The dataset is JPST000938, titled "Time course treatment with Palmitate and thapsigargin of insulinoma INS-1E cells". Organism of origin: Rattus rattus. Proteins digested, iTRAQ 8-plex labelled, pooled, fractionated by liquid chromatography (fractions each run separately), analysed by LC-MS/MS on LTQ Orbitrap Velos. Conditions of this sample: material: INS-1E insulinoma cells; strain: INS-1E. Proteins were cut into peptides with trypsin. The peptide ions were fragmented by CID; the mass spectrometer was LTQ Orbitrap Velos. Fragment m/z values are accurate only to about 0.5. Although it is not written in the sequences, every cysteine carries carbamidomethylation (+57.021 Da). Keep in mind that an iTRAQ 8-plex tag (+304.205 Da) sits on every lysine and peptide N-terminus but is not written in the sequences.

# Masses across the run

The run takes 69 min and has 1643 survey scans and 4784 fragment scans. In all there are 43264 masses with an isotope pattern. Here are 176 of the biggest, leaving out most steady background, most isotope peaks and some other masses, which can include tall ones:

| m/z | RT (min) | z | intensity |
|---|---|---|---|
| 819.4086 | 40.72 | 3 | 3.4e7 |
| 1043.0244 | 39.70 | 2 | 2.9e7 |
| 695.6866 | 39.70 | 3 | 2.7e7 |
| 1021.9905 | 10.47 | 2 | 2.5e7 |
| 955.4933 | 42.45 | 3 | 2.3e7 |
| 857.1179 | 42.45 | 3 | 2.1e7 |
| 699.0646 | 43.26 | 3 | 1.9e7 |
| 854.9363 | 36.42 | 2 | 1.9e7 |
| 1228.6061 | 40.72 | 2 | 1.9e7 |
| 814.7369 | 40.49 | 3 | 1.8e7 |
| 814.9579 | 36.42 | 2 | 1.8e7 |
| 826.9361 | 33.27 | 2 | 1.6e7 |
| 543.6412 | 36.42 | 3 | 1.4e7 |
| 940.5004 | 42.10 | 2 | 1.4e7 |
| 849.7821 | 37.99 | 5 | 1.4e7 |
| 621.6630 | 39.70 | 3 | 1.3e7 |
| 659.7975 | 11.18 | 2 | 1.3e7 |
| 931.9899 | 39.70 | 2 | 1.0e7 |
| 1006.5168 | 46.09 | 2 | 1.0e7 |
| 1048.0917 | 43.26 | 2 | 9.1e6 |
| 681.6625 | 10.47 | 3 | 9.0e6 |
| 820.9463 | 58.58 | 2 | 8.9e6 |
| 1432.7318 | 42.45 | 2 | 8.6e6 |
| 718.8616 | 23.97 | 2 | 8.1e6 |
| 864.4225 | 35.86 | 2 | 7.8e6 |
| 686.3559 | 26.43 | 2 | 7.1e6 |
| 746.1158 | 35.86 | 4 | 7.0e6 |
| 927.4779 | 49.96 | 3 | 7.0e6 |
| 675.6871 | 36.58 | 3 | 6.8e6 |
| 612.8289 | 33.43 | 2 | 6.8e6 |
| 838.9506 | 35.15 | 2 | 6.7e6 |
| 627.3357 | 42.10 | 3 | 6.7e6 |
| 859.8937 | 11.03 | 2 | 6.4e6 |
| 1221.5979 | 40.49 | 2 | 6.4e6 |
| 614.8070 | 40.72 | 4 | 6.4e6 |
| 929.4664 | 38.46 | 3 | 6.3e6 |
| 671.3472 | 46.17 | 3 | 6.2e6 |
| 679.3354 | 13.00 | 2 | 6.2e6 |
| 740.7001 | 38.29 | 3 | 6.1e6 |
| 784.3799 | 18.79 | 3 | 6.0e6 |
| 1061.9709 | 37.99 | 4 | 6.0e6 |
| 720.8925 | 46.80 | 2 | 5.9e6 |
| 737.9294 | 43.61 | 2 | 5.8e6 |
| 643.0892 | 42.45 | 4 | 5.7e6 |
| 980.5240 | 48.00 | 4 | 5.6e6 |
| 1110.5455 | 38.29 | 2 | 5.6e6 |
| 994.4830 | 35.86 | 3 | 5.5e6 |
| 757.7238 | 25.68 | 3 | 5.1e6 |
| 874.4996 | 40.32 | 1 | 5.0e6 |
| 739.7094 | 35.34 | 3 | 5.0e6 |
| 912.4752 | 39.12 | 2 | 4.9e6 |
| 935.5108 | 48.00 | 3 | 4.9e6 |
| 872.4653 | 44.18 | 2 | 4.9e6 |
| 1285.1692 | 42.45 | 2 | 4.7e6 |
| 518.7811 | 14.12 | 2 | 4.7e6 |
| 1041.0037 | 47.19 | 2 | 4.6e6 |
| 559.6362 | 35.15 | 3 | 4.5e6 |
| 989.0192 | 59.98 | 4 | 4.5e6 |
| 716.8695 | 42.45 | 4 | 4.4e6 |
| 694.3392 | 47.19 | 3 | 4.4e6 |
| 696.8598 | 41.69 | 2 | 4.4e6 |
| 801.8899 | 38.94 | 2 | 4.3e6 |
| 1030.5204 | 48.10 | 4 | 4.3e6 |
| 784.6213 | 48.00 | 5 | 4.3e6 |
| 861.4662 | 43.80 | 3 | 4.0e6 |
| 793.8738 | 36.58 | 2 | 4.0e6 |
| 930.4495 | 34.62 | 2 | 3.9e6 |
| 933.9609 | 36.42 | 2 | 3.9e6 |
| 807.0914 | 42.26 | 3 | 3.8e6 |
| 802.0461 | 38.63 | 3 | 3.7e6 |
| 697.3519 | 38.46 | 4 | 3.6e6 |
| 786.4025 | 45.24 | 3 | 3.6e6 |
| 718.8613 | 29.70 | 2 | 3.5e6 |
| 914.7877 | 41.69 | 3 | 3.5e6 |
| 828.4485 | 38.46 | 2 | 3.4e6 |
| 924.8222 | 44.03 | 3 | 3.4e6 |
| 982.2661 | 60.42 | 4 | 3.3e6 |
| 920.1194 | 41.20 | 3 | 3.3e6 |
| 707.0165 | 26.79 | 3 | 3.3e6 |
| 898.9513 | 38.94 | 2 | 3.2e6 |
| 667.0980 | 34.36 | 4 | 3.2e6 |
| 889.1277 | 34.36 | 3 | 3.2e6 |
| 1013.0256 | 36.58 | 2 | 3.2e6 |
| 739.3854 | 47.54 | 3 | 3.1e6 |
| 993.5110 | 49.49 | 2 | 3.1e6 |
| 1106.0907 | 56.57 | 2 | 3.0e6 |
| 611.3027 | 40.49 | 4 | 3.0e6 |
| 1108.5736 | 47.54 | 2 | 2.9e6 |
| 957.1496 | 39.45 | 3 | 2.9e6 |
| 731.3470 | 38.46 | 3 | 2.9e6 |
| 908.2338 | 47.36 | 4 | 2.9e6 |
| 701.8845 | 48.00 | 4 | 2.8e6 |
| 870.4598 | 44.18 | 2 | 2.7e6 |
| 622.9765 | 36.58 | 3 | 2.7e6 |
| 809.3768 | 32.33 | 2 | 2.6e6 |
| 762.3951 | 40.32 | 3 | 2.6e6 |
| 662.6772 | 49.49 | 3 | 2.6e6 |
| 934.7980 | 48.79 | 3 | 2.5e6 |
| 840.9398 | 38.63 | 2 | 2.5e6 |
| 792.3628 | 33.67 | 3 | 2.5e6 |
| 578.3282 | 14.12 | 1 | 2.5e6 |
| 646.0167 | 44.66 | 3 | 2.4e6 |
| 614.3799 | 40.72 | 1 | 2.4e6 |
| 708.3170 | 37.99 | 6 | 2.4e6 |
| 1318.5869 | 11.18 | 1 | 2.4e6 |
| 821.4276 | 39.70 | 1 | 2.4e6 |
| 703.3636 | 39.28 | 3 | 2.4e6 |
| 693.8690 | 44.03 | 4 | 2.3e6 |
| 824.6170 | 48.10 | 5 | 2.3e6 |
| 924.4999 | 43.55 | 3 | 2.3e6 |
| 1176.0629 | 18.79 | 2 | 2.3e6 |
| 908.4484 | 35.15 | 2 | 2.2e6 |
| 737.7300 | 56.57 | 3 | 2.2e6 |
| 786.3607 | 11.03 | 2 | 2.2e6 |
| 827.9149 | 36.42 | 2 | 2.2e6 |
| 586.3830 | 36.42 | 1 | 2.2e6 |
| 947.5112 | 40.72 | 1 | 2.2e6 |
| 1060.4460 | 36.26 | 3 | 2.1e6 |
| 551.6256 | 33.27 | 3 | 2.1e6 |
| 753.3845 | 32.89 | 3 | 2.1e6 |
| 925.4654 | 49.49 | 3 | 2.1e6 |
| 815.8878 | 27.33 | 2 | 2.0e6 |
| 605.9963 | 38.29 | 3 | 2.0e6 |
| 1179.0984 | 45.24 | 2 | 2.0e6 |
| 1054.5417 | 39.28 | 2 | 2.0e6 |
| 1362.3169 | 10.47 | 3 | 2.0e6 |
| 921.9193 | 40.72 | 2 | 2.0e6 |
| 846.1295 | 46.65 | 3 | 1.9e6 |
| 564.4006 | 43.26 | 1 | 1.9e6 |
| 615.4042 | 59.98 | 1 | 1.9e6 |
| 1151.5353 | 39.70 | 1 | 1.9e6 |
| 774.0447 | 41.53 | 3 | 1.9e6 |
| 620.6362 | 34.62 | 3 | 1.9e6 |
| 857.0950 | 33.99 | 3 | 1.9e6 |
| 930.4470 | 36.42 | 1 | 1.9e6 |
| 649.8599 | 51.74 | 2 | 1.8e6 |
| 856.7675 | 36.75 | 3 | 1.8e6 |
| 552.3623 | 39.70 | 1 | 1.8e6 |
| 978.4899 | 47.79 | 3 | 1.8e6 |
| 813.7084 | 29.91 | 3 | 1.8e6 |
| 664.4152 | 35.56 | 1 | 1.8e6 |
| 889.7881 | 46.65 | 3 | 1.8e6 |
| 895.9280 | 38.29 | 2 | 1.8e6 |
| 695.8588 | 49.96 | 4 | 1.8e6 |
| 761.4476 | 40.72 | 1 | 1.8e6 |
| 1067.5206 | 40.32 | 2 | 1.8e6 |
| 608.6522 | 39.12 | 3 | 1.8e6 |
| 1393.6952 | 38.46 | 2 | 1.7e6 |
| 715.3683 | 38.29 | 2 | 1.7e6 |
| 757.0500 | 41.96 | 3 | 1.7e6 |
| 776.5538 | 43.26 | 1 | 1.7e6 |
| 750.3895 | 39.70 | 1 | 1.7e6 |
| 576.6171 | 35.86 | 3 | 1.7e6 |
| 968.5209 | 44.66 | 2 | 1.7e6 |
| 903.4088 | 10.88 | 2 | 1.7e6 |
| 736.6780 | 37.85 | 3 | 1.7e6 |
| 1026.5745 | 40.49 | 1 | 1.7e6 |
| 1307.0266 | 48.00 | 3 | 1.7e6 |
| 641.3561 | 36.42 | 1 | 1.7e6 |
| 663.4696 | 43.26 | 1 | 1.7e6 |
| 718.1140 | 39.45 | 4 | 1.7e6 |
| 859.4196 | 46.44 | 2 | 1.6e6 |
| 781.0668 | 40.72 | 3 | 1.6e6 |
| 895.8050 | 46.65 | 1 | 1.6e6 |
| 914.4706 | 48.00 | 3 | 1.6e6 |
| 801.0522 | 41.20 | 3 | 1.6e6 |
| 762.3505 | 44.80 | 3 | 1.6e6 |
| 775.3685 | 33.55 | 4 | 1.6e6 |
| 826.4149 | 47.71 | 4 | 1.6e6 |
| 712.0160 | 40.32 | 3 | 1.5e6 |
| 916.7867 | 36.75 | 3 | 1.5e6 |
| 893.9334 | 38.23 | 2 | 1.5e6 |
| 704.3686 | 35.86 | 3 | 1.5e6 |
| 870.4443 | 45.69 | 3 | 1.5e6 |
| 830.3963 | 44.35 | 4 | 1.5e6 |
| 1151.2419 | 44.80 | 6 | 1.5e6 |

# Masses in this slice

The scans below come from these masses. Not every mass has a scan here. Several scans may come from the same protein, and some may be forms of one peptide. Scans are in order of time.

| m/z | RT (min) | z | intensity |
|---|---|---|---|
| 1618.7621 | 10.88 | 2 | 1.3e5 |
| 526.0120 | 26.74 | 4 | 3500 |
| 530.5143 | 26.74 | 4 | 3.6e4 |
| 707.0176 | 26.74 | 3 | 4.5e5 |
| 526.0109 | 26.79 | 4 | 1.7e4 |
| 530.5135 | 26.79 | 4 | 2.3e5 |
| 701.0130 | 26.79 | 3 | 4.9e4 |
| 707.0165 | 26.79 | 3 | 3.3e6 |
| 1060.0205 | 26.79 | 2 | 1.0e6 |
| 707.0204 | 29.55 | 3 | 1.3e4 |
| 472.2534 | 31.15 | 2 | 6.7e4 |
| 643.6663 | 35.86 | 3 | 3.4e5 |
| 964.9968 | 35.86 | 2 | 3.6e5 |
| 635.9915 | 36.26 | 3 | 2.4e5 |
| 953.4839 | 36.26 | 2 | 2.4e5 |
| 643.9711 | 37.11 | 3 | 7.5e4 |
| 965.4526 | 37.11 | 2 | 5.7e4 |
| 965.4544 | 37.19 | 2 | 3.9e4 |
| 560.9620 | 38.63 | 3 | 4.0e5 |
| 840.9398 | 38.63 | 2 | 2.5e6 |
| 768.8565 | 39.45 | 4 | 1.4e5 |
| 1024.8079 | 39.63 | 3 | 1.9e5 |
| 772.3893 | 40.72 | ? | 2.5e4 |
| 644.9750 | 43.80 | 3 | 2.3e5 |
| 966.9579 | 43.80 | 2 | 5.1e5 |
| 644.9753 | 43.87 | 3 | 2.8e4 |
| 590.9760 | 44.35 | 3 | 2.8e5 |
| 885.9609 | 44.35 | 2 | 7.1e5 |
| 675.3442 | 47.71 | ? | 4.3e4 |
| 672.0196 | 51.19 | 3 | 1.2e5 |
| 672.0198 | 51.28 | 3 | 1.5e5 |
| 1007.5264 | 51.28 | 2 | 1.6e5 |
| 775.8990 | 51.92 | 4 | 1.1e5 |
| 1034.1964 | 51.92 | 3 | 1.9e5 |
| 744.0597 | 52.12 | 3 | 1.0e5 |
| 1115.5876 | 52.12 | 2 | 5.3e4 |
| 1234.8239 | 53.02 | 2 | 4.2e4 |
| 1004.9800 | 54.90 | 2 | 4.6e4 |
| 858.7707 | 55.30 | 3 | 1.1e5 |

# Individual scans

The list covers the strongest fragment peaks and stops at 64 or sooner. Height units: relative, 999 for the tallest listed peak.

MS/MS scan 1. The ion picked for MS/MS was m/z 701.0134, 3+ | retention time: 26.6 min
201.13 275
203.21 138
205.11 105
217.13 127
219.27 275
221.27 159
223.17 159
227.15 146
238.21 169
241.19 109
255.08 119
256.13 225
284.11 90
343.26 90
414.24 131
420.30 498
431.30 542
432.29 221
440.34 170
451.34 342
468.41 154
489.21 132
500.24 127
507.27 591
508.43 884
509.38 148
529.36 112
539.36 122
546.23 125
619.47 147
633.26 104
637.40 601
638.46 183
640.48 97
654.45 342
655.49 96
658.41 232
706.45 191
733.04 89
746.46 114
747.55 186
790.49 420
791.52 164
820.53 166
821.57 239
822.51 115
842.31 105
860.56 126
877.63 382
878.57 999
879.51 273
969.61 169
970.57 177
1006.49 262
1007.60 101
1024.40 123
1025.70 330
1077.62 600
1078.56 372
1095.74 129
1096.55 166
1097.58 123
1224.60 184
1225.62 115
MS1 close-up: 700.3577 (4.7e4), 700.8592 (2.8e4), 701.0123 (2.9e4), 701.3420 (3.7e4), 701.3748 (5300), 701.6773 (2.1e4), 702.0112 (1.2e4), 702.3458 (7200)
Match: DSPGETDAFGNS(-18.01)EGK, 0.85; anything else, 0.15
From: Glutaminase kidney isoform, mitochondrial (Gls, P13264, Rattus norvegicus)
Peak assignments: 508.43 [y2] | 637.40 [y3] | 1077.62 [b8] | 507.27 [b2] | 420.30 [b1] | 790.49 [b5] | 877.63 [y6] | 1078.56 [b8 iso1] | 451.34 [y1] | 1006.49 [b7] | 706.45 [y4] | 1224.60 [b9] | 638.46 [y3 iso1] | 820.53 [y5] | 791.52 [b5 iso1] | 509.38 [y2 iso1] | 1095.74 [y8] | 539.36 [b8++ or y8-H2O++] | 1225.62 [b9 iso1] | 1007.60 [b7 iso1] | 733.04 [b12++]

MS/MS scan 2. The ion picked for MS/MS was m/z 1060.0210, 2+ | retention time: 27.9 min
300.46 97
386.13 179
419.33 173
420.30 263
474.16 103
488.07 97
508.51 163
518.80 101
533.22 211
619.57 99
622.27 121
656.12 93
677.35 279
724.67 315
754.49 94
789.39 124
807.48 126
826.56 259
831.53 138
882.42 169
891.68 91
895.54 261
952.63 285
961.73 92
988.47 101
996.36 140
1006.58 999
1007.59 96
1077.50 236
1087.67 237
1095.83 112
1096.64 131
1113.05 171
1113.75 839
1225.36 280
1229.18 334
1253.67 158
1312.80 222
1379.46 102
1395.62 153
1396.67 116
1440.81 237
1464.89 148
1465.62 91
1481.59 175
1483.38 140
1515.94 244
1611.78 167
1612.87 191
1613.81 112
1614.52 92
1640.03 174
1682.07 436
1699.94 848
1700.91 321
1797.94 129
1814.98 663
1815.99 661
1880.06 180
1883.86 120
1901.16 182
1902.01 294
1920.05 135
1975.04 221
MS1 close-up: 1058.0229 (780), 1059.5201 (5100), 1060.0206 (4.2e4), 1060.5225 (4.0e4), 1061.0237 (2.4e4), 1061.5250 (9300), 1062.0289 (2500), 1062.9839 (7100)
Against scan 1, the neutral mass is about 18.01 Da heavier. The peaks in common include that scan's b1, b7, b8 and y2. Shifted by that mass: scan 1's y4 to 724.67, y6 to 895.54, y8 to 1113.75.
Match: DSPGETDAFGNSEGK, 0.99
From: Glutaminase kidney isoform, mitochondrial (Gls, P13264, Rattus norvegicus)
Peak assignments: 1006.58 [b7] | 1699.94 [y14] | 1113.75 [y8] | 1700.91 [y14 iso1] | 724.67 [y4] | 420.30 [b1] | 895.54 [y6] | 1515.94 [y12] | 1440.81 [y11-H2O] | 1077.50 [b8] | 1312.80 [y10-NH3] | 1612.87 [y13] | 1611.78 [b13] | 508.51 [y2] | 1253.67 [a10] | 1395.62 [b11] | 1096.64 [y8-NH3] | 1396.67 [b11 iso1] | 1613.81 [y13 iso1] | 988.47 [b7-H2O] | 619.57 [y3-H2O] | 1007.59 [b7 iso1] | 891.68 [b6]

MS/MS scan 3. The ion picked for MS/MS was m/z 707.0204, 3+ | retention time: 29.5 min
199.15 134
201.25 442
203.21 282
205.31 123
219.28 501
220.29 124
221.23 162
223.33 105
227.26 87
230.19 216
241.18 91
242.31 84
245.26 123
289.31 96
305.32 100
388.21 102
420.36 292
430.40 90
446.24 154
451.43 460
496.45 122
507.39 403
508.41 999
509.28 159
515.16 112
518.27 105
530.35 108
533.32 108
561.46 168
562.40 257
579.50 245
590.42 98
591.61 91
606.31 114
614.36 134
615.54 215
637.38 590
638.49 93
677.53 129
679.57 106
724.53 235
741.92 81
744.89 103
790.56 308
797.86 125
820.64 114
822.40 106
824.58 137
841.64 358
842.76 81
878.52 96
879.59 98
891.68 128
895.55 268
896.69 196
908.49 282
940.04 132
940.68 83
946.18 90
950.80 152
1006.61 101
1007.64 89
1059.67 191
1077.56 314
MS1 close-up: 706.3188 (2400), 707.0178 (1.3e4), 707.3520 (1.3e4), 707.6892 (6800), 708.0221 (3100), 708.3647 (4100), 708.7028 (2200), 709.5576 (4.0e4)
Same neutral mass as scan 2, in a different charge state, but 2 min later. Recurring here: scan 2's b1, b6, b7, b8, y2, y4 and y6.
Match: DSPGETDAFGNSEGK, 0.99
From: Glutaminase kidney isoform, mitochondrial (Gls, P13264, Rattus norvegicus)
Peak assignments: 508.41 [y2] | 637.38 [y3] | 451.43 [y1] | 507.39 [b2] | 841.64 [y14-H2O++] | 1077.56 [b8] | 790.56 [b5] | 420.36 [b1] | 895.55 [y6] | 724.53 [y4] | 896.69 [y6 iso1] | 509.28 [y2 iso1] | 891.68 [b6] | 530.35 [b8-H2O++] | 1006.61 [b7] | 878.52 [y6-NH3] | 638.49 [y3 iso1] | 741.92 [b12++]

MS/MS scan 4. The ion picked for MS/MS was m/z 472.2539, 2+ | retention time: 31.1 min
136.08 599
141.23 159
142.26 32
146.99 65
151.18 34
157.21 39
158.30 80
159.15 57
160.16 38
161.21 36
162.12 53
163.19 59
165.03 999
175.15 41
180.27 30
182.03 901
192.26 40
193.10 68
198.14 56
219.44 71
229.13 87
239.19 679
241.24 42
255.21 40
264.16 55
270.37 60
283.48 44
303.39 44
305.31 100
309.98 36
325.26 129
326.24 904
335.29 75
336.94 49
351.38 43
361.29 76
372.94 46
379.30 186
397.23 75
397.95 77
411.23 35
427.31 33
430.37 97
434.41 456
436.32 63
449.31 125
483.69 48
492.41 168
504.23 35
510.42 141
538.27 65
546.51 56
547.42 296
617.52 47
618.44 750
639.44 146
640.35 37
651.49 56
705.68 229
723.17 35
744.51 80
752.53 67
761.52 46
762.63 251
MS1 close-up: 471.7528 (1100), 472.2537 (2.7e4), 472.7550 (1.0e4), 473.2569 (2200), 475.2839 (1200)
Match: unidentified

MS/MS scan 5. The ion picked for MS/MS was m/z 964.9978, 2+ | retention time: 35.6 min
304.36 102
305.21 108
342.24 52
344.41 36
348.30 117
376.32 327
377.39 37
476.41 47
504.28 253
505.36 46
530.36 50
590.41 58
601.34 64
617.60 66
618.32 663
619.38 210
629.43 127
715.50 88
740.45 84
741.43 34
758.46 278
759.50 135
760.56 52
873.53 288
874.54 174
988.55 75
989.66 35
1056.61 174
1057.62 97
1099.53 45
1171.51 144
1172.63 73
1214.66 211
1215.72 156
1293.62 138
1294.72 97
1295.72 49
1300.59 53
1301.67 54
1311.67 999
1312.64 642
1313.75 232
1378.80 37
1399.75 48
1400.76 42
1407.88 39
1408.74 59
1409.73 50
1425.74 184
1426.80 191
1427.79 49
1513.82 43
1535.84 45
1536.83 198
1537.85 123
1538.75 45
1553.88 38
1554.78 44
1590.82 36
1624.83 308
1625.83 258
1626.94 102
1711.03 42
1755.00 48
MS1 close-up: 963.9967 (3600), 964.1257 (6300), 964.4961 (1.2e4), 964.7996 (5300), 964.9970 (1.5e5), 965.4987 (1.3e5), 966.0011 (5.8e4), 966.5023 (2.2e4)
Match: AQNPPEDDEVLIER, 0.99
From: E3 ubiquitin-protein ligase TRIM56 (Trim56, A6J044, Rattus norvegicus)
Peak assignments: 1311.67 [y11] | 618.32 [b3] | 1312.64 [y11 iso1] | 376.32 [b1] | 873.53 [y7] | 758.46 [y6] | 504.28 [b2] | 1214.66 [y10] | 619.38 [b3 iso1] | 1536.83 [y13-NH3] | 1426.80 [y12 iso1] | 1425.74 [y12] | 874.54 [y7 iso1] | 1056.61 [b7] | 1215.72 [y10 iso1] | 1171.51 [b8] | 1293.62 [y11-H2O] | 759.50 [y6 iso1] | 629.43 [y5] | 1537.85 [y13-NH3 iso1] | 348.30 [a1] | 304.36 [y2] | 1057.62 [b7 iso1] | 1294.72 [y11-H2O iso1] | 715.50 [b4] | 740.45 [y6-H2O] | 988.55 [y8] | 1172.63 [b8 iso1] | 601.34 [b3-NH3] | 1408.74 [y12-NH3] | 590.41 [a3] | 1301.67 [b9 iso1] | 1300.59 [b9] | 1409.73 [y12-NH3 iso1] | 530.36 [y4] | 1755.00 [b13] | 1399.75 [b10] | 476.41 [a2] | 505.36 [b2 iso1] | 1535.84 [y13-H2O] | 1099.53 [y9-H2O] | 1554.78 [y13 iso1] | 1400.76 [b10 iso1] | 1553.88 [y13] | 377.39 [b1 iso1] | 989.66 [y8 iso1]

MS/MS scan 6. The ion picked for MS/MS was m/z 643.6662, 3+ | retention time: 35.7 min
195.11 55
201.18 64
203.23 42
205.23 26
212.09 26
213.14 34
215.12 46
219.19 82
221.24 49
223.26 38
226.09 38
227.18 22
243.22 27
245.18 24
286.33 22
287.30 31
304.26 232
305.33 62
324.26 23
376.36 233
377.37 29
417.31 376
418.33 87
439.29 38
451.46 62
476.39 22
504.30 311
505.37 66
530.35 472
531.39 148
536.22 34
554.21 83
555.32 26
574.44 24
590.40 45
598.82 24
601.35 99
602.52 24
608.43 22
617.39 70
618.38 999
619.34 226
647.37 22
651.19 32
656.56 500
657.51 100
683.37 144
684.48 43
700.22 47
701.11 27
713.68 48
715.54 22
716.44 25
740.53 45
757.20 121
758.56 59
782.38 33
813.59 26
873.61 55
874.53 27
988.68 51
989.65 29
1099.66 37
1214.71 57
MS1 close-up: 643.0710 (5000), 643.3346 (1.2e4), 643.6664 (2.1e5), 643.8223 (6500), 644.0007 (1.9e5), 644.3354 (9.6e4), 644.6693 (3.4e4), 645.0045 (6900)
Same neutral mass as scan 5, at another charge and at about the same time. The peaks in common include scan 5's b3, b4, y2, y4, y6, y7, y8 and y10.
Match: AQNPPEDDEVLIER, 0.99
From: E3 ubiquitin-protein ligase TRIM56 (Trim56, A6J044, Rattus norvegicus)
Peak assignments: 618.38 [b3] | 656.56 [y11++] | 530.35 [y4] | 417.31 [y3] | 504.30 [b2] | 376.36 [b1] | 304.26 [y2] | 619.34 [b3 iso1] | 531.39 [y4 iso1] | 757.20 [b11++] | 601.35 [b3-NH3] | 418.33 [y3 iso1] | 505.37 [b2 iso1] | 758.56 [y6] | 1214.71 [y10] | 873.61 [y7] | 988.68 [y8] | 713.68 [y12++] | 740.53 [y6-H2O] | 590.40 [a3] | 1099.66 [y9-H2O] | 377.37 [b1 iso1] | 989.65 [y8 iso1] | 874.53 [y7 iso1] | 813.59 [b12++] | 602.52 [b3-NH3 iso1] | 286.33 [y2-H2O] | 476.39 [a2] | 715.54 [b4]

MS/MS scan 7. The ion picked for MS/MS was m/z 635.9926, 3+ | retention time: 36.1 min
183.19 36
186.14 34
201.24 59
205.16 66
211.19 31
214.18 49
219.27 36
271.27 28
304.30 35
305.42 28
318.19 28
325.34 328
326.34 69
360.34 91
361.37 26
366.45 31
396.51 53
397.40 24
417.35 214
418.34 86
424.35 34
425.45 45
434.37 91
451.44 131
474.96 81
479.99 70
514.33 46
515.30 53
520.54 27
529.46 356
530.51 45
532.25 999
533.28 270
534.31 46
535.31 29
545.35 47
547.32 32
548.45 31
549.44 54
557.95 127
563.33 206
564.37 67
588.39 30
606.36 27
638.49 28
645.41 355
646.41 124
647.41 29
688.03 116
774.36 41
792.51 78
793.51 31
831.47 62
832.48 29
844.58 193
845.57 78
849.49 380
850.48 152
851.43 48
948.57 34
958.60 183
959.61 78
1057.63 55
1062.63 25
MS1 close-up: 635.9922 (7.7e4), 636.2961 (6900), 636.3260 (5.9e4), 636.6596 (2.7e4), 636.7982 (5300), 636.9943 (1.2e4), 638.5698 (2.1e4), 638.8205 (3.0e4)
Match: EEAPINVGM(+15.99)LN(+0.98)GGQR, 0.90
From: DDHD domain containing 2 (Ddhd2, D3ZJ91, Rattus norvegicus)
Peak assignments: 532.25 [y5] | 849.49 [y8] | 529.46 [b7++] | 645.41 [y6] | 533.28 [y5 iso1] | 417.35 [y4] | 563.33 [b2] | 844.58 [b5] | 958.60 [b6] | 850.48 [y8 iso1] | 557.95 [b8++] | 646.41 [y6 iso1] | 688.03 [b10++] | 434.37 [b1] | 360.34 [y3] | 474.96 [y9++] | 792.51 [y7] | 959.61 [b6 iso1] | 845.57 [b5 iso1] | 564.37 [b2 iso1] | 1057.63 [b7] | 515.30 [y5-NH3] | 545.35 [b2-H2O] | 514.33 [y5-H2O] | 425.45 [y8++] | 948.57 [y9] | 588.39 [y11++] | 606.36 [a3] | 361.37 [y3 iso1] | 1062.63 [y10]

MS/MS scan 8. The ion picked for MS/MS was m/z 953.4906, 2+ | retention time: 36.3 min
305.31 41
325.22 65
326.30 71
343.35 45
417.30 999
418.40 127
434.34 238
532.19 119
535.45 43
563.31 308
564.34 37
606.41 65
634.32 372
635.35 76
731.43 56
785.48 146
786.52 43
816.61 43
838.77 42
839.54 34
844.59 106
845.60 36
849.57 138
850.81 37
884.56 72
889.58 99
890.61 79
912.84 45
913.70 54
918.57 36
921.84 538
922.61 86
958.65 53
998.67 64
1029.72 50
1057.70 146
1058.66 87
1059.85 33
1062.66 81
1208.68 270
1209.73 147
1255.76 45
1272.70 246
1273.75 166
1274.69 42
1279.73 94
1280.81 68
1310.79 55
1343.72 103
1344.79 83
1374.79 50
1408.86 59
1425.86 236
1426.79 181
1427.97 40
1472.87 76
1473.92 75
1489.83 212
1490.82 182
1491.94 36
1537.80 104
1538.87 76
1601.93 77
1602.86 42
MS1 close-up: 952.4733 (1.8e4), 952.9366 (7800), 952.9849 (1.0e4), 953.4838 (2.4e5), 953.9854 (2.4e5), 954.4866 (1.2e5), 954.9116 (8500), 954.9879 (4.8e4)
The same neutral mass as scan 7, in a different charge state and at about the same time. Shared peaks include scan 7's b1, b2, b5, b6, b7, y4, y8 and y10.
Match: EEAPINVGM(+15.99)LN(+0.98)GGQR, 0.90
From: DDHD domain containing 2 (Ddhd2, D3ZJ91, Rattus norvegicus)
Peak assignments: 417.30 [y4] | 634.32 [b3] | 563.31 [b2] | 1272.70 [y12] | 434.34 [b1] | 1489.83 [b11] | 1490.82 [b11 iso1] | 1273.75 [y12 iso1] | 1057.70 [b7] | 849.57 [y8] | 418.40 [y4 iso1] | 532.19 [y5 or y10++] | 844.59 [b5] | 1343.72 [y13] | 1058.66 [b7 iso1] | 1344.79 [y13 iso1] | 1062.66 [y10] | 635.35 [b3 iso1] | 606.41 [a3] | 731.43 [b4] | 958.65 [b6] | 1029.72 [a7] | 1374.79 [b10] | 343.35 [y3-NH3] | 1255.76 [y12-NH3] | 535.45 [a2] | 816.61 [a5] | 564.34 [b2 iso1] | 845.60 [b5 iso1]

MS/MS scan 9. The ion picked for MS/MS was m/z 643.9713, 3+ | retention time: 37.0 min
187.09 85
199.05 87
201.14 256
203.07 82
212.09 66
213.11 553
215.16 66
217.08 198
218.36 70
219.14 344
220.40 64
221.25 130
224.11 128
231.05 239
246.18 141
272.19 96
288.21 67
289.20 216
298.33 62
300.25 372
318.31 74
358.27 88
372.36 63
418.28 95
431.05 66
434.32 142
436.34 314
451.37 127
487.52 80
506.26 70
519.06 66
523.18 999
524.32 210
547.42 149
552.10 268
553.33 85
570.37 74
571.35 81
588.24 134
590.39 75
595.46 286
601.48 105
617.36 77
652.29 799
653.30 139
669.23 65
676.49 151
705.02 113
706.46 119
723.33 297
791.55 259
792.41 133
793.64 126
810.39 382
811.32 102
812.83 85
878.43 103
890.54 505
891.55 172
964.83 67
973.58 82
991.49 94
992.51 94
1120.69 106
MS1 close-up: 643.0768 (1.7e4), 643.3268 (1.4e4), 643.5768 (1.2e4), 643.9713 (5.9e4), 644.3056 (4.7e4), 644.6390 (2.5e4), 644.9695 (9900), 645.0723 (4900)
Match: ELEDVTESAESM(+15.99)NR, 0.99
From: Myosin heavy chain 14 (Myh14, A0A8I6A9A3, Rattus norvegicus)
Peak assignments: 523.18 [y4] | 652.29 [y5] | 890.54 [b5] | 810.39 [y7] | 436.34 [y3] | 723.33 [y6] | 595.46 [b8-H2O++] | 791.55 [b4] | 289.20 [y2] | 524.32 [y4 iso1] | 891.55 [b5 iso1] | 676.49 [b3] | 547.42 [b2] | 434.32 [b1] | 653.30 [y5 iso1] | 792.41 [b4 iso1] | 1120.69 [b7] | 878.43 [b13++] | 811.32 [y7 iso1] | 272.19 [y2-NH3] | 418.28 [y3-H2O] | 991.49 [b6] | 973.58 [b6-H2O] | 570.37 [y10++] | 506.26 [y4-NH3]

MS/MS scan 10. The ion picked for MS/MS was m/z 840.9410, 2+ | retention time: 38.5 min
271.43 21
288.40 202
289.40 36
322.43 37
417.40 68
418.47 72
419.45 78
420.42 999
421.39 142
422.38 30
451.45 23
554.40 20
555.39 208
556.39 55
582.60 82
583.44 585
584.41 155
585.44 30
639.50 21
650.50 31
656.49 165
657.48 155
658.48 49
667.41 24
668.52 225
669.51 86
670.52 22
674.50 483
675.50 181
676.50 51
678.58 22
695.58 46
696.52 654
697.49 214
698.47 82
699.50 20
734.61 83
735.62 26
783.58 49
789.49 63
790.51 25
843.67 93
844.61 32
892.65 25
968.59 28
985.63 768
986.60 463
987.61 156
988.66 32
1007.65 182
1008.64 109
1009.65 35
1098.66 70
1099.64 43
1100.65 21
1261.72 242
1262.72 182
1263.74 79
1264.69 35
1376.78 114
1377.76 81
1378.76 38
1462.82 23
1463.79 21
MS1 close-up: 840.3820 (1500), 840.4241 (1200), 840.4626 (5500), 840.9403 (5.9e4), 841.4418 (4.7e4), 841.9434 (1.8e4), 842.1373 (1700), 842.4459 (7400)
Match: DYIPVDQEELR, 0.99
From: Cytoplasmic dynein 1 heavy chain 1 (Dync1h1, P38650, Rattus norvegicus)
Peak assignments: 420.42 [b1] | 985.63 [y8] | 696.52 [b3] | 583.44 [b2] | 674.50 [y5] | 986.60 [y8 iso1] | 1261.72 [y10] | 668.52 [a3] | 697.49 [b3 iso1] | 555.39 [a2] | 288.40 [y2] | 1262.72 [y10 iso1] | 1007.65 [b6] | 675.50 [y5 iso1] | 656.49 [y5-H2O] | 584.41 [b2 iso1] | 421.39 [b1 iso1] | 1376.78 [b9-NH3] | 1008.64 [b6 iso1] | 1377.76 [b9-NH3 iso1] | 1098.66 [y9] | 417.40 [y3] | 789.49 [y6] | 1099.64 [y9 iso1] | 968.59 [y8-NH3] | 892.65 [b5] | 790.51 [y6 iso1] | 678.58 [b3-H2O]

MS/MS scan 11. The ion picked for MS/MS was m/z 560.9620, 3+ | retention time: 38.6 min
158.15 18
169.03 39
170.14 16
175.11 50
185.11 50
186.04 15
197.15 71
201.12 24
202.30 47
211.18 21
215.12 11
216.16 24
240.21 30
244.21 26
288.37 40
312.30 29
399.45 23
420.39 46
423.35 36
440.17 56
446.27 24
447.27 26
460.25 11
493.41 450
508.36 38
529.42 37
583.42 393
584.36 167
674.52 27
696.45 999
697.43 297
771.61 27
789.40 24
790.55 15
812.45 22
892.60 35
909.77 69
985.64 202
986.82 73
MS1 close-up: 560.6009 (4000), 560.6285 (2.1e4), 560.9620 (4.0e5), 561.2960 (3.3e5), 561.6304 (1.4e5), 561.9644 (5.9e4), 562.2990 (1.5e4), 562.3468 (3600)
The same neutral mass as scan 10, in a different charge state and at about the same time. Recurring here: scan 10's b1, b2, b3, b5, y2, y5, y6 and y8.
Match: DYIPVDQEELR, 0.99
From: Cytoplasmic dynein 1 heavy chain 1 (Dync1h1, P38650, Rattus norvegicus)
Peak assignments: 696.45 [b3] | 493.41 [y8++] | 583.42 [b2] | 985.64 [y8] | 584.36 [b2 iso1] | 986.82 [y8 iso1] | 175.11 [y1] | 420.39 [b1] | 288.37 [y2] | 529.42 [y4-NH3] | 892.60 [b5] | 674.52 [y5] | 789.40 [y6] | 399.45 [y3-H2O] | 790.55 [y6 iso1]

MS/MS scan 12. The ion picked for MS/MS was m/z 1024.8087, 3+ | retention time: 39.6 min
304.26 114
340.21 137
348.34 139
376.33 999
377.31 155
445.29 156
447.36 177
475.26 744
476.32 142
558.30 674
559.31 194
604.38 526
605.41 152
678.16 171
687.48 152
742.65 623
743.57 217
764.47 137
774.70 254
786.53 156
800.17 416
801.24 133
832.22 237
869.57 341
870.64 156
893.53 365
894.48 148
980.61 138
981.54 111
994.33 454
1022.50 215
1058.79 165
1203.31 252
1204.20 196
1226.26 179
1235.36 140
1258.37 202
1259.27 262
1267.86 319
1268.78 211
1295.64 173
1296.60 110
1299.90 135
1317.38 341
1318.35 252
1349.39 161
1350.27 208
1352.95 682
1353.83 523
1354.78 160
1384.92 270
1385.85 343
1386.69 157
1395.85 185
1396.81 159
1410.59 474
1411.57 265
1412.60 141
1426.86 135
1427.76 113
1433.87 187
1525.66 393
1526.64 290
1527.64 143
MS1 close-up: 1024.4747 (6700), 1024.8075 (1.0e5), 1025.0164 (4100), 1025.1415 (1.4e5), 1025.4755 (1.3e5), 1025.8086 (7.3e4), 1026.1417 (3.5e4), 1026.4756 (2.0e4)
Match: AVECEEGSEDDESLREM(+15.99)VELAAQR, 0.99
From: Cleavage and polyadenylation specific factor 3 (Cpsf3, A0A8I5ZTR8, Rattus norvegicus)
Peak assignments: 376.33 [b1] | 475.26 [b2] | 558.30 [y5] | 604.38 [b3] | 1410.59 [b10] | 1525.66 [b11] | 893.53 [b5] | 1385.85 [b22++] | 1526.64 [b11 iso1] | 1411.57 [b10 iso1] | 774.70 [y13++] | 832.22 [y14++] | 1022.50 [b6] | 1350.27 [b21++] | 1258.37 [b19++] | 559.31 [y5 iso1] | 447.36 [a2] | 1295.64 [b9] | 1349.39 [y23++] | 445.29 [y4] | 786.53 [y7] | 377.31 [b1 iso1] | 687.48 [y6] | 605.41 [b3 iso1] | 894.48 [b5 iso1] | 476.32 [b2 iso1] | 1235.36 [y21++] | 348.34 [a1] | 764.47 [b4] | 1299.90 [y22++] | 1296.60 [b9 iso1]

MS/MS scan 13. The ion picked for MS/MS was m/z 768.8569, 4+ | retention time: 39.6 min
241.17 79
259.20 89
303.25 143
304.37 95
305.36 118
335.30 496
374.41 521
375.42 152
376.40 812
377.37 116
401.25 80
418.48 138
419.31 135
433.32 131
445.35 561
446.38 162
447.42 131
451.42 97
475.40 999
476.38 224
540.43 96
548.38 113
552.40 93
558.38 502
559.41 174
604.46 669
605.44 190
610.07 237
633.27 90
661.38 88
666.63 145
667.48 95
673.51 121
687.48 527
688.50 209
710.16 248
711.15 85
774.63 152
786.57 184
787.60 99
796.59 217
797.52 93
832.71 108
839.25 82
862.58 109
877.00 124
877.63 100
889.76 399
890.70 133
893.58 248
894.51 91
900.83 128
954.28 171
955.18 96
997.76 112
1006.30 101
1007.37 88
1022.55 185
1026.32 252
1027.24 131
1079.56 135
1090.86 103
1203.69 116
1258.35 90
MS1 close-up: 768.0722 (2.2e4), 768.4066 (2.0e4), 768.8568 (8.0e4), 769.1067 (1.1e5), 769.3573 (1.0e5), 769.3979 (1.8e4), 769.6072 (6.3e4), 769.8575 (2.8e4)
Same neutral mass as scan 12, at another charge and at about the same time. Recurring here: scan 12's b5, b6, b19++, y4, y5, y6, y7 and y13++.
Match: AVECEEGSEDDESLREM(+15.99)VELAAQR, 0.99
From: Cleavage and polyadenylation specific factor 3 (Cpsf3, A0A8I5ZTR8, Rattus norvegicus)
Peak assignments: 475.40 [b2] | 376.40 [b1] | 604.46 [b3] | 445.35 [y4] | 687.48 [y6] | 374.41 [y3] | 558.38 [y5] | 889.76 [y15++] | 1026.32 [y18++] | 710.16 [y12++] | 893.58 [b5] | 610.07 [y10++] | 476.38 [b2 iso1] | 688.50 [y6 iso1] | 605.44 [b3 iso1] | 1022.55 [b6] | 786.57 [y7] | 559.41 [y5 iso1] | 954.28 [y16++] | 446.38 [y4 iso1] | 375.42 [y3 iso1] | 774.63 [y13++] | 666.63 [y11++] | 303.25 [y2] | 1079.56 [b7] | 377.37 [b1 iso1] | 997.76 [y17++] | 862.58 [b13-H2O++] | 1090.86 [y19++] | 1006.30 [b15++] | 787.60 [y7 iso1] | 540.43 [y5-H2O or b7++] | 894.51 [b5 iso1] | 1258.35 [b19++]

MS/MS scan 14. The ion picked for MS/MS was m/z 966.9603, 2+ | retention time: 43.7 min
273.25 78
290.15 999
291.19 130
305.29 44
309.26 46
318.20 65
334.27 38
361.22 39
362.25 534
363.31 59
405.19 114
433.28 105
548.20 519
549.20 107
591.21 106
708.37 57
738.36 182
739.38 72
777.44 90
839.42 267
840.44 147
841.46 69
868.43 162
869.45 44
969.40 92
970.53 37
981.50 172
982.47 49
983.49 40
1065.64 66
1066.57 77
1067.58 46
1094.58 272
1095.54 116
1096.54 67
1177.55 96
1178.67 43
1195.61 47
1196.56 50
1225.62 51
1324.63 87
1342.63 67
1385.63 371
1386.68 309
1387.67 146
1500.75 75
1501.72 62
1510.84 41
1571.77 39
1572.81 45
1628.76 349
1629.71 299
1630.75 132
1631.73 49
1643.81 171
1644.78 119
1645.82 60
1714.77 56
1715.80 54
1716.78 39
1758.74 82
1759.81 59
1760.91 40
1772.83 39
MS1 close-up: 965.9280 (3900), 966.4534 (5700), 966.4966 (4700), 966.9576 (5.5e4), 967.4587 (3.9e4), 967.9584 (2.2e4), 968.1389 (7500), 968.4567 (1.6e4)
Match: GADCCLLTFSVDDR, 0.99
From: small monomeric GTPase (Rab9b, D3ZP15, Rattus norvegicus)
Peak assignments: 290.15 [y2] | 362.25 [b1] | 548.20 [b3] | 1385.63 [y11] | 1386.68 [y11 iso1] | 1094.58 [b7] | 839.42 [y7] | 738.36 [y6] | 981.50 [b6] | 1643.81 [b12] | 868.43 [b5] | 840.44 [y7 iso1] | 1644.78 [b12 iso1] | 1095.54 [b7 iso1] | 405.19 [y3] | 549.20 [b3 iso1] | 591.21 [y5] | 433.28 [b2] | 1177.55 [b8-H2O] | 777.44 [y13-H2O++] | 1324.63 [b9-H2O] | 1758.74 [b13] | 273.25 [y2-NH3] | 1066.57 [a7] | 739.38 [y6 iso1] | 1342.63 [b9] | 1065.64 [y9] | 363.31 [b1 iso1] | 1759.81 [b13 iso1] | 708.37 [b4] | 1225.62 [y10] | 982.47 [b6 iso1] | 1195.61 [b8] | 1572.81 [y13 iso1] | 869.45 [b5 iso1] | 1178.67 [b8-H2O iso1] | 1510.84 [b11-H2O] | 1571.77 [y13] | 334.27 [a1]

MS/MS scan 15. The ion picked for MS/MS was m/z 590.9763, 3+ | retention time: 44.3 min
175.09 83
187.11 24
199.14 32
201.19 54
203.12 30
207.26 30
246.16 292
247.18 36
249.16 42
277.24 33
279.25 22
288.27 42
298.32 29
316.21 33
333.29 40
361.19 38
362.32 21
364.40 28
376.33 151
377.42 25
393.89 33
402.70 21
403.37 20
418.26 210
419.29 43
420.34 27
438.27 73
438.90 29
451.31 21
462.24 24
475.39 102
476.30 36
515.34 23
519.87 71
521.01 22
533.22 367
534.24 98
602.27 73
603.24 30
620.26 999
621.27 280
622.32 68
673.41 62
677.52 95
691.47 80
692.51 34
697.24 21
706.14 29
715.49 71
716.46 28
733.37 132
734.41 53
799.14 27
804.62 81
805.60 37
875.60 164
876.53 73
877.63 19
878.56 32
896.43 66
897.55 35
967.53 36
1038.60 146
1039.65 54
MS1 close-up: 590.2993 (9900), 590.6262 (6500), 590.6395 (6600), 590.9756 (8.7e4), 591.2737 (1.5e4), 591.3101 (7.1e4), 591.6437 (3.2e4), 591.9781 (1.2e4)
Match: AVDTLAYLSDGDAR, 0.99
From: ATPase WRNIP1 (Wrnip1, Q8CG07, Rattus norvegicus)
Peak assignments: 620.26 [y6] | 533.22 [y5] | 246.16 [y2] | 621.27 [y6 iso1] | 418.26 [y4] | 875.60 [b6] | 376.33 [b1] | 1038.60 [b7] | 733.37 [y7] | 475.39 [b2 or y9-H2O++] | 534.24 [y5 iso1] | 677.52 [b10++] | 175.09 [y1] | 804.62 [b5] | 691.47 [b4] | 876.53 [b6 iso1] | 602.27 [y6-H2O] | 519.87 [b7++] | 896.43 [y8] | 673.41 [b4-H2O] | 1039.65 [b7 iso1] | 734.41 [y7 iso1] | 419.29 [y4 iso1] | 361.19 [y3] | 805.60 [b5 iso1] | 967.53 [y9] | 897.55 [y8 iso1] | 692.51 [b4 iso1] | 377.42 [b1 iso1] | 515.34 [y5-H2O]

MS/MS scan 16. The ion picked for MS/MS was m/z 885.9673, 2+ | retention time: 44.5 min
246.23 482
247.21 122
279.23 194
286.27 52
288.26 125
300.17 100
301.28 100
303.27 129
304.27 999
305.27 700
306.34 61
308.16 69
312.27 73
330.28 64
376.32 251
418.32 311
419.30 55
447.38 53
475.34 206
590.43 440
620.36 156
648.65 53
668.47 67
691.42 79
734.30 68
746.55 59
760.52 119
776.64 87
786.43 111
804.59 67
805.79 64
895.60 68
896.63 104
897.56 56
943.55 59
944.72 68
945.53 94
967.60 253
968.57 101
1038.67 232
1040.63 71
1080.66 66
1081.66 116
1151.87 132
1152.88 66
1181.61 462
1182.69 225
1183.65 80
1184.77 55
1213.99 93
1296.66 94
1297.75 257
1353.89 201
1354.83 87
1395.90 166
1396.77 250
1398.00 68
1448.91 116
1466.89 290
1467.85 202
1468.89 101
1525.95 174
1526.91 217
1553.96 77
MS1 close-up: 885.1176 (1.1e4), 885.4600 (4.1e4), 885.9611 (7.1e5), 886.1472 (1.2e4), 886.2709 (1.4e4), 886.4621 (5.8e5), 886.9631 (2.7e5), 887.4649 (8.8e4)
The same neutral mass as scan 15, at another charge and at about the same time. Recurring here: that scan's b4, b5, b7, y2, y4, y6, y8 and y9.
Match: AVDTLAYLSDGDAR, 0.90
From: ATPase WRNIP1 (Wrnip1, Q8CG07, Rattus norvegicus)
Peak assignments: 246.23 [y2] | 1181.61 [y11] | 590.43 [b3] | 418.32 [y4] | 967.60 [y9] | 376.32 [b1] | 1038.67 [b7] | 1182.69 [y11 iso1] | 475.34 [b2] | 1353.89 [b10] | 1525.95 [b12] | 1395.90 [y13] | 620.36 [y6] | 1151.87 [b8] | 786.43 [b5-H2O] | 896.63 [y8] | 968.57 [y9 iso1] | 1296.66 [y12] | 776.64 [a5] | 1354.83 [b10 iso1] | 691.42 [b4] | 804.59 [b5] | 1080.66 [y10] | 1152.88 [b8 iso1] | 897.56 [y8 iso1] | 419.30 [y4 iso1] | 447.38 [a2]

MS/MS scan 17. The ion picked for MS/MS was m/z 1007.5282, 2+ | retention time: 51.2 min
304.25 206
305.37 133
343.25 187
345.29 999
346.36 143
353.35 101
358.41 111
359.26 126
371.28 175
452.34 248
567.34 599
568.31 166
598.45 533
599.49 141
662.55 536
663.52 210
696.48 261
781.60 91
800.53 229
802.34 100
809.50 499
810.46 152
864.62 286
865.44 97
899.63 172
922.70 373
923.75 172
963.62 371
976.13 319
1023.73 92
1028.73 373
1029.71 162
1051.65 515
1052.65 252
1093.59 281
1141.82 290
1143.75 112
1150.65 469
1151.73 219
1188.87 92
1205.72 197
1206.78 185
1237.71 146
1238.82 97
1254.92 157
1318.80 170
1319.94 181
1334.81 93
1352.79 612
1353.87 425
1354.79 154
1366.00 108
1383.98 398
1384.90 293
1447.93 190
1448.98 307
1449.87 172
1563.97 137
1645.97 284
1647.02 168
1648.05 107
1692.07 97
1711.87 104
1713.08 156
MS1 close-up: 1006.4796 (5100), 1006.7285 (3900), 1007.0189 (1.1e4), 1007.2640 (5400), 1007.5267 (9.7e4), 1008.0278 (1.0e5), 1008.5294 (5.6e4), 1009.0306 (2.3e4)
Match: FDEILEVSDGIM(+15.99)VAR, 0.99
From: Pyruvate kinase PKLR (Pklr, P12928, Rattus norvegicus)
Peak assignments: 345.29 [y3] | 1352.79 [b9] | 567.34 [b2] | 662.55 [y6] | 1051.65 [b6] | 809.50 [b4] | 1150.65 [b7] | 1353.87 [b9 iso1] | 922.70 [b5] | 963.62 [y9] | 864.62 [y8] | 696.48 [b3] | 1052.65 [b6 iso1] | 452.34 [b1] | 1151.73 [b7 iso1] | 663.52 [y6 iso1] | 1205.72 [y11] | 1447.93 [y13] | 1206.78 [y11 iso1] | 923.75 [b5 iso1] | 1318.80 [y12] | 568.31 [b2 iso1] | 810.46 [b4 iso1] | 1237.71 [b8] | 865.44 [y8 iso1] | 1238.82 [b8 iso1] | 1334.81 [b9-H2O] | 1023.73 [a6] | 781.60 [a4]

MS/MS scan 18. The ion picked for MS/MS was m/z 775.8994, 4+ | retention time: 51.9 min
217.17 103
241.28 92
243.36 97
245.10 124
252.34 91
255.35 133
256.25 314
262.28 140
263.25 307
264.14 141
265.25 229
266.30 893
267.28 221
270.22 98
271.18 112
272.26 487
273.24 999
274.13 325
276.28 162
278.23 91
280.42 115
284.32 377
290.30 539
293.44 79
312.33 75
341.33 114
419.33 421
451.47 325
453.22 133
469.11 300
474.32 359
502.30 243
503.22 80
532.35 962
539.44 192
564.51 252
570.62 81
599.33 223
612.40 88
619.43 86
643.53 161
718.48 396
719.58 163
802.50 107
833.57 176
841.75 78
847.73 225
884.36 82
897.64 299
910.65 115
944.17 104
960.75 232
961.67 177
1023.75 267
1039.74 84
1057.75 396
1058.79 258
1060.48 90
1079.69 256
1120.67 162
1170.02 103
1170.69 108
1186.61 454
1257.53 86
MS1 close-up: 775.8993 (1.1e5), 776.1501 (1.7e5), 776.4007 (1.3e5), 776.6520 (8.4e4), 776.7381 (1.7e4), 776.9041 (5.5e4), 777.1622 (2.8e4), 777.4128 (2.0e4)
Match: AVAFADQLHAVDTDGVEPLESVLEDR, 0.90
From: Glutamyl-tRNA(Gln) amidotransferase subunit C, mitochondrial (Gatc, D3ZY68, Rattus norvegicus)
Peak assignments: 532.35 [y4] | 290.30 [y2] | 1186.61 [y10] | 419.33 [y3] | 718.48 [y6] | 1057.75 [y9] | 1058.79 [y9 iso1] | 960.75 [y8] | 847.73 [y7] | 961.67 [y8 iso1] | 719.58 [y6 iso1] | 1120.67 [b8] | 643.53 [y11++]

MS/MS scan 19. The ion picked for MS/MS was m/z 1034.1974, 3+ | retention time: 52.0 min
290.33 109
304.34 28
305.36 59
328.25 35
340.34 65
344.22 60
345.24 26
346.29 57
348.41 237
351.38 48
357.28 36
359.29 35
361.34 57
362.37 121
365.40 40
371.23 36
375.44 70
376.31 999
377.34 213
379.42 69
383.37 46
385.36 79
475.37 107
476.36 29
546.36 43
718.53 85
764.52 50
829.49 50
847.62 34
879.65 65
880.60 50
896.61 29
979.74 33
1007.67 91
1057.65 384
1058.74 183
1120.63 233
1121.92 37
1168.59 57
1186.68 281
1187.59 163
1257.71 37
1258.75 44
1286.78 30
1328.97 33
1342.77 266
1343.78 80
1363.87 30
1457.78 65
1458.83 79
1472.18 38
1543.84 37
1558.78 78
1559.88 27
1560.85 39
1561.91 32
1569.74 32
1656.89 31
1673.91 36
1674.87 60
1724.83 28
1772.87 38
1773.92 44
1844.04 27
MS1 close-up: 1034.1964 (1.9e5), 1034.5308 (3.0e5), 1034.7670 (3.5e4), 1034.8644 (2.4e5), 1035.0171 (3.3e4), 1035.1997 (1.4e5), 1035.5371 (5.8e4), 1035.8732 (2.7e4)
The same neutral mass as scan 18, at another charge and at about the same time. The peaks in common include scan 18's b8, y2, y6, y7, y9 and y10.
Match: AVAFADQLHAVDTDGVEPLESVLEDR, 0.99
From: Glutamyl-tRNA(Gln) amidotransferase subunit C, mitochondrial (Gatc, D3ZY68, Rattus norvegicus)
Peak assignments: 376.31 [b1] | 1057.65 [y9] | 1186.68 [y10] | 1342.77 [y12] | 348.41 [a1] | 1120.63 [b8] | 377.34 [b1 iso1] | 1058.74 [y9 iso1] | 1187.59 [y10 iso1] | 290.33 [y2] | 475.37 [b2] | 1007.67 [b7] | 718.53 [y6] | 1343.78 [y12 iso1] | 1558.78 [y14] | 879.65 [b6] | 1457.78 [y13] | 829.49 [y7-H2O] | 764.52 [b5] | 1773.92 [y16 iso1] | 546.36 [b3] | 1772.87 [y16] | 1257.71 [b9] | 1673.91 [y15] | 847.62 [y7] | 476.36 [b2 iso1] | 1844.04 [y17] | 1559.88 [y14 iso1]

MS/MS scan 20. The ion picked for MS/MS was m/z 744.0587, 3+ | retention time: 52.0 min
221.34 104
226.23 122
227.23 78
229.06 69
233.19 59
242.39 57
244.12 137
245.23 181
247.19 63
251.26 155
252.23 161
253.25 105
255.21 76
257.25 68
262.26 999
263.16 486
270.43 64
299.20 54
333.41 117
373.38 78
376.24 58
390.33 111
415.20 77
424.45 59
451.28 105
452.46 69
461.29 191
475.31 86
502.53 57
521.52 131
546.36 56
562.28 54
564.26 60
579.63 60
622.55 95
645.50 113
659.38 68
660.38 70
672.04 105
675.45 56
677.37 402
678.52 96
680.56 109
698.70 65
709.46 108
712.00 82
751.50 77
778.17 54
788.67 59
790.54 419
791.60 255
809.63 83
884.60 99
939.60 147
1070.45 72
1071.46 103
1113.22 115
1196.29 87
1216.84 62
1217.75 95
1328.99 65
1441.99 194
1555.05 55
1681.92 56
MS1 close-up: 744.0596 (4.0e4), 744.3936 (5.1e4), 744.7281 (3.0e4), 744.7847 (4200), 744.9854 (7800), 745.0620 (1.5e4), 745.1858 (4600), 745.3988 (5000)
Match: AVFFDLDNTLIDTAGASR, 0.99
From: N-acylneuraminate-9-phosphatase (Nanp, Q5M969, Rattus norvegicus)
Peak assignments: 262.26 [y2] | 790.54 [y8] | 677.37 [y7] | 791.60 [y8 iso1] | 461.29 [y5] | 245.23 [y2-NH3] | 333.41 [y3] | 390.33 [y4] | 884.60 [b5] | 678.52 [y7 iso1] | 622.55 [b3] | 475.31 [b2] | 712.00 [b10-H2O++] | 751.50 [b4-H2O] | 660.38 [y7-NH3] | 659.38 [y7-H2O] | 376.24 [b1] | 562.28 [y6]

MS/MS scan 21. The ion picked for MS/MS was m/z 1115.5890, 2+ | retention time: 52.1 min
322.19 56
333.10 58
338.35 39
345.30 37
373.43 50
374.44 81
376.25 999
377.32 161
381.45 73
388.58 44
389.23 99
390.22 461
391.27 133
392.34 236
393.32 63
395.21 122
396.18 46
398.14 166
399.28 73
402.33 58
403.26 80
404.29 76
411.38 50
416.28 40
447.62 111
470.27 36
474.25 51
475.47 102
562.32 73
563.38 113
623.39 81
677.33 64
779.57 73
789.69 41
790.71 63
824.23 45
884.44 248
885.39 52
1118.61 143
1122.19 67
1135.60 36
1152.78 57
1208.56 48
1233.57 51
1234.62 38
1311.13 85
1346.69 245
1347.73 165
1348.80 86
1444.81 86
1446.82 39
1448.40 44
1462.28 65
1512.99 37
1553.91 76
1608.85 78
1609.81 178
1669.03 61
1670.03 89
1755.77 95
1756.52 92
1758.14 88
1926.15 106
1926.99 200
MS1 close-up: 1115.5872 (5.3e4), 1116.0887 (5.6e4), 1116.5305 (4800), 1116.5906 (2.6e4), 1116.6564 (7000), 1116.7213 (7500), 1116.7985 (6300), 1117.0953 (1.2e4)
The same neutral mass as scan 20, at another charge and at about the same time. The peaks in common include scan 20's b1, b2, b5, y3, y4, y6 and y7.
Match: AVFFDLDNTLIDTAGASR, 0.99
From: N-acylneuraminate-9-phosphatase (Nanp, Q5M969, Rattus norvegicus)
Peak assignments: 376.25 [b1] | 390.22 [y4] | 884.44 [b5] | 1346.69 [y13] | 1347.73 [y13 iso1] | 377.32 [b1 iso1] | 1118.61 [y11] | 391.27 [y4 iso1] | 475.47 [b2] | 1755.77 [y16] | 1608.85 [y15] | 1553.91 [b11] | 562.32 [y6] | 677.33 [y7] | 1669.03 [b12] | 333.10 [y3] | 1233.57 [y12] | 1208.56 [b8-H2O] | 1234.62 [y12 iso1]

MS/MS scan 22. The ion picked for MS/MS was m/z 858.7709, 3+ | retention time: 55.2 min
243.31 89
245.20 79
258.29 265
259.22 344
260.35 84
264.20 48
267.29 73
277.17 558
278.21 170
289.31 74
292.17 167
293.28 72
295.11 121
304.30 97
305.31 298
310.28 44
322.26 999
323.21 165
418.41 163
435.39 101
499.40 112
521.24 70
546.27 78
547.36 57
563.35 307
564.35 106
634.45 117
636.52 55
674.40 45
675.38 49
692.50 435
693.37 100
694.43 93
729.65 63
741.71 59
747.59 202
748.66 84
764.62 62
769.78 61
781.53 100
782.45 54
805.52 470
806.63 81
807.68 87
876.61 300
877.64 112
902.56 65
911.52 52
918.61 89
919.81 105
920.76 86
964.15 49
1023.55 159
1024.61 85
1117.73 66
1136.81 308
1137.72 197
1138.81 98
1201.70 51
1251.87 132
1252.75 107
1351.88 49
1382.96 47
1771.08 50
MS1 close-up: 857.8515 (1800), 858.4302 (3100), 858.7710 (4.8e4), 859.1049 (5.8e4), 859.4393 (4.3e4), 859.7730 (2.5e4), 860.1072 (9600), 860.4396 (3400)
Match: IESLEFLDEM(+15.99)ELLEQLM(+15.99)R, 0.99
From: Leucine carboxyl methyltransferase 1 (Lcmt1, Q6P4Z6, Rattus norvegicus)
Peak assignments: 322.26 [y2] | 805.52 [y6] | 692.50 [y5] | 1136.81 [b7] | 563.35 [y4] | 876.61 [b5] | 305.31 [y2-NH3] | 747.59 [b4] | 1137.72 [b7 iso1] | 418.41 [b1] | 1023.55 [b6] | 1251.87 [b8] | 634.45 [b3] | 877.64 [b5 iso1] | 1252.75 [b8 iso1] | 564.35 [y4 iso1] | 435.39 [y3] | 693.37 [y5 iso1] | 304.30 [y2-H2O] | 918.61 [y7] | 1024.61 [b6 iso1] | 748.66 [b4 iso1] | 806.63 [y6 iso1] | 546.27 [y4-NH3] | 729.65 [b4-H2O] | 764.62 [b10++] | 675.38 [y5-NH3] | 674.40 [y5-H2O]

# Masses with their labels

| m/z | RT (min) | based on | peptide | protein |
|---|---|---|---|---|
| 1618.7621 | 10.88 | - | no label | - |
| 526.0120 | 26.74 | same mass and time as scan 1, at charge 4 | DSPGETDAFGNS(-18.01)EGK | Gls |
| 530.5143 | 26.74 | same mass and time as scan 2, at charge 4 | DSPGETDAFGNSEGK | Gls |
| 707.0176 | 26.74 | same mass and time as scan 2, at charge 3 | DSPGETDAFGNSEGK | Gls |
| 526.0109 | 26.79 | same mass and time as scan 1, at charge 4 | DSPGETDAFGNS(-18.01)EGK | Gls |
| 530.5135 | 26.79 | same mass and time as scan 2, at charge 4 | DSPGETDAFGNSEGK | Gls |
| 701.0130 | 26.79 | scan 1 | DSPGETDAFGNS(-18.01)EGK | Gls |
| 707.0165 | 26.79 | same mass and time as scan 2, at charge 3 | DSPGETDAFGNSEGK | Gls |
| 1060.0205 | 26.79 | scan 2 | DSPGETDAFGNSEGK | Gls |
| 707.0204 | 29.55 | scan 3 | DSPGETDAFGNSEGK | Gls |
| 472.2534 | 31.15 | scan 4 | no label | - |
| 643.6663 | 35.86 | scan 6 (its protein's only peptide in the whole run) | AQNPPEDDEVLIER | Trim56 (rests on one peptide) |
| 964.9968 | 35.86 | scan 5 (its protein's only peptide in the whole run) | AQNPPEDDEVLIER | Trim56 (rests on one peptide) |
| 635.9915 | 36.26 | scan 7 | EEAPINVGM(+15.99)LN(+0.98)GGQR | Ddhd2 |
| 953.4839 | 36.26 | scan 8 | EEAPINVGM(+15.99)LN(+0.98)GGQR | Ddhd2 |
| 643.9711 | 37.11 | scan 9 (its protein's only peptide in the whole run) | ELEDVTESAESM(+15.99)NR | Myh14 (rests on one peptide) |
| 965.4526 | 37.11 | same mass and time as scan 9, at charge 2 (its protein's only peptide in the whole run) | ELEDVTESAESM(+15.99)NR | Myh14 (rests on one peptide) |
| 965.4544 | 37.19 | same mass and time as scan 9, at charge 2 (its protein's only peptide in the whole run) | ELEDVTESAESM(+15.99)NR | Myh14 (rests on one peptide) |
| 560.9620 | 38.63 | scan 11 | DYIPVDQEELR | Dync1h1 |
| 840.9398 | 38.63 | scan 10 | DYIPVDQEELR | Dync1h1 |
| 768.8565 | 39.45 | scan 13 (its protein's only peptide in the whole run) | AVECEEGSEDDESLREM(+15.99)VELAAQR | Cpsf3 (rests on one peptide) |
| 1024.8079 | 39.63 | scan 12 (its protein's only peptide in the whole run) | AVECEEGSEDDESLREM(+15.99)VELAAQR | Cpsf3 (rests on one peptide) |
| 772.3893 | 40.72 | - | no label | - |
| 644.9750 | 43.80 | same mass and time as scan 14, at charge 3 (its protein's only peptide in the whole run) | GADCCLLTFSVDDR | Rab9b (rests on one peptide) |
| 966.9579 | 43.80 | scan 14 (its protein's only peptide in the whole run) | GADCCLLTFSVDDR | Rab9b (rests on one peptide) |
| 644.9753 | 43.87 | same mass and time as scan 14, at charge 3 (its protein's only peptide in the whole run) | GADCCLLTFSVDDR | Rab9b (rests on one peptide) |
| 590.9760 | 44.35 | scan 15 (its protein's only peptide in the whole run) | AVDTLAYLSDGDAR | Wrnip1 (rests on one peptide) |
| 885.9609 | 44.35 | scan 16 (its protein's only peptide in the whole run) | AVDTLAYLSDGDAR | Wrnip1 (rests on one peptide) |
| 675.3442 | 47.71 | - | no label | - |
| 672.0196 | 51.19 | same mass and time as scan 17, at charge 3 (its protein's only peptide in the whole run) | FDEILEVSDGIM(+15.99)VAR | Pklr (rests on one peptide) |
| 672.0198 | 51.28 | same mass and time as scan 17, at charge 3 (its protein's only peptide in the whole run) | FDEILEVSDGIM(+15.99)VAR | Pklr (rests on one peptide) |
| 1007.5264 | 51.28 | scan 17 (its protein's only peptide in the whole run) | FDEILEVSDGIM(+15.99)VAR | Pklr (rests on one peptide) |
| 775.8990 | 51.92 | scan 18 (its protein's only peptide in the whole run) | AVAFADQLHAVDTDGVEPLESVLEDR | Gatc (rests on one peptide) |
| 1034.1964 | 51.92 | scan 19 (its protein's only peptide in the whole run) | AVAFADQLHAVDTDGVEPLESVLEDR | Gatc (rests on one peptide) |
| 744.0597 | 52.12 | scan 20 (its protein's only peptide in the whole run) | AVFFDLDNTLIDTAGASR | Nanp (rests on one peptide) |
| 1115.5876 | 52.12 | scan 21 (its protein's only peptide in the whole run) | AVFFDLDNTLIDTAGASR | Nanp (rests on one peptide) |
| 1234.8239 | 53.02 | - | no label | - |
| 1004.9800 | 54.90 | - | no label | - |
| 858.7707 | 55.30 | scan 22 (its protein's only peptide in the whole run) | IESLEFLDEM(+15.99)ELLEQLM(+15.99)R | Lcmt1 (rests on one peptide) |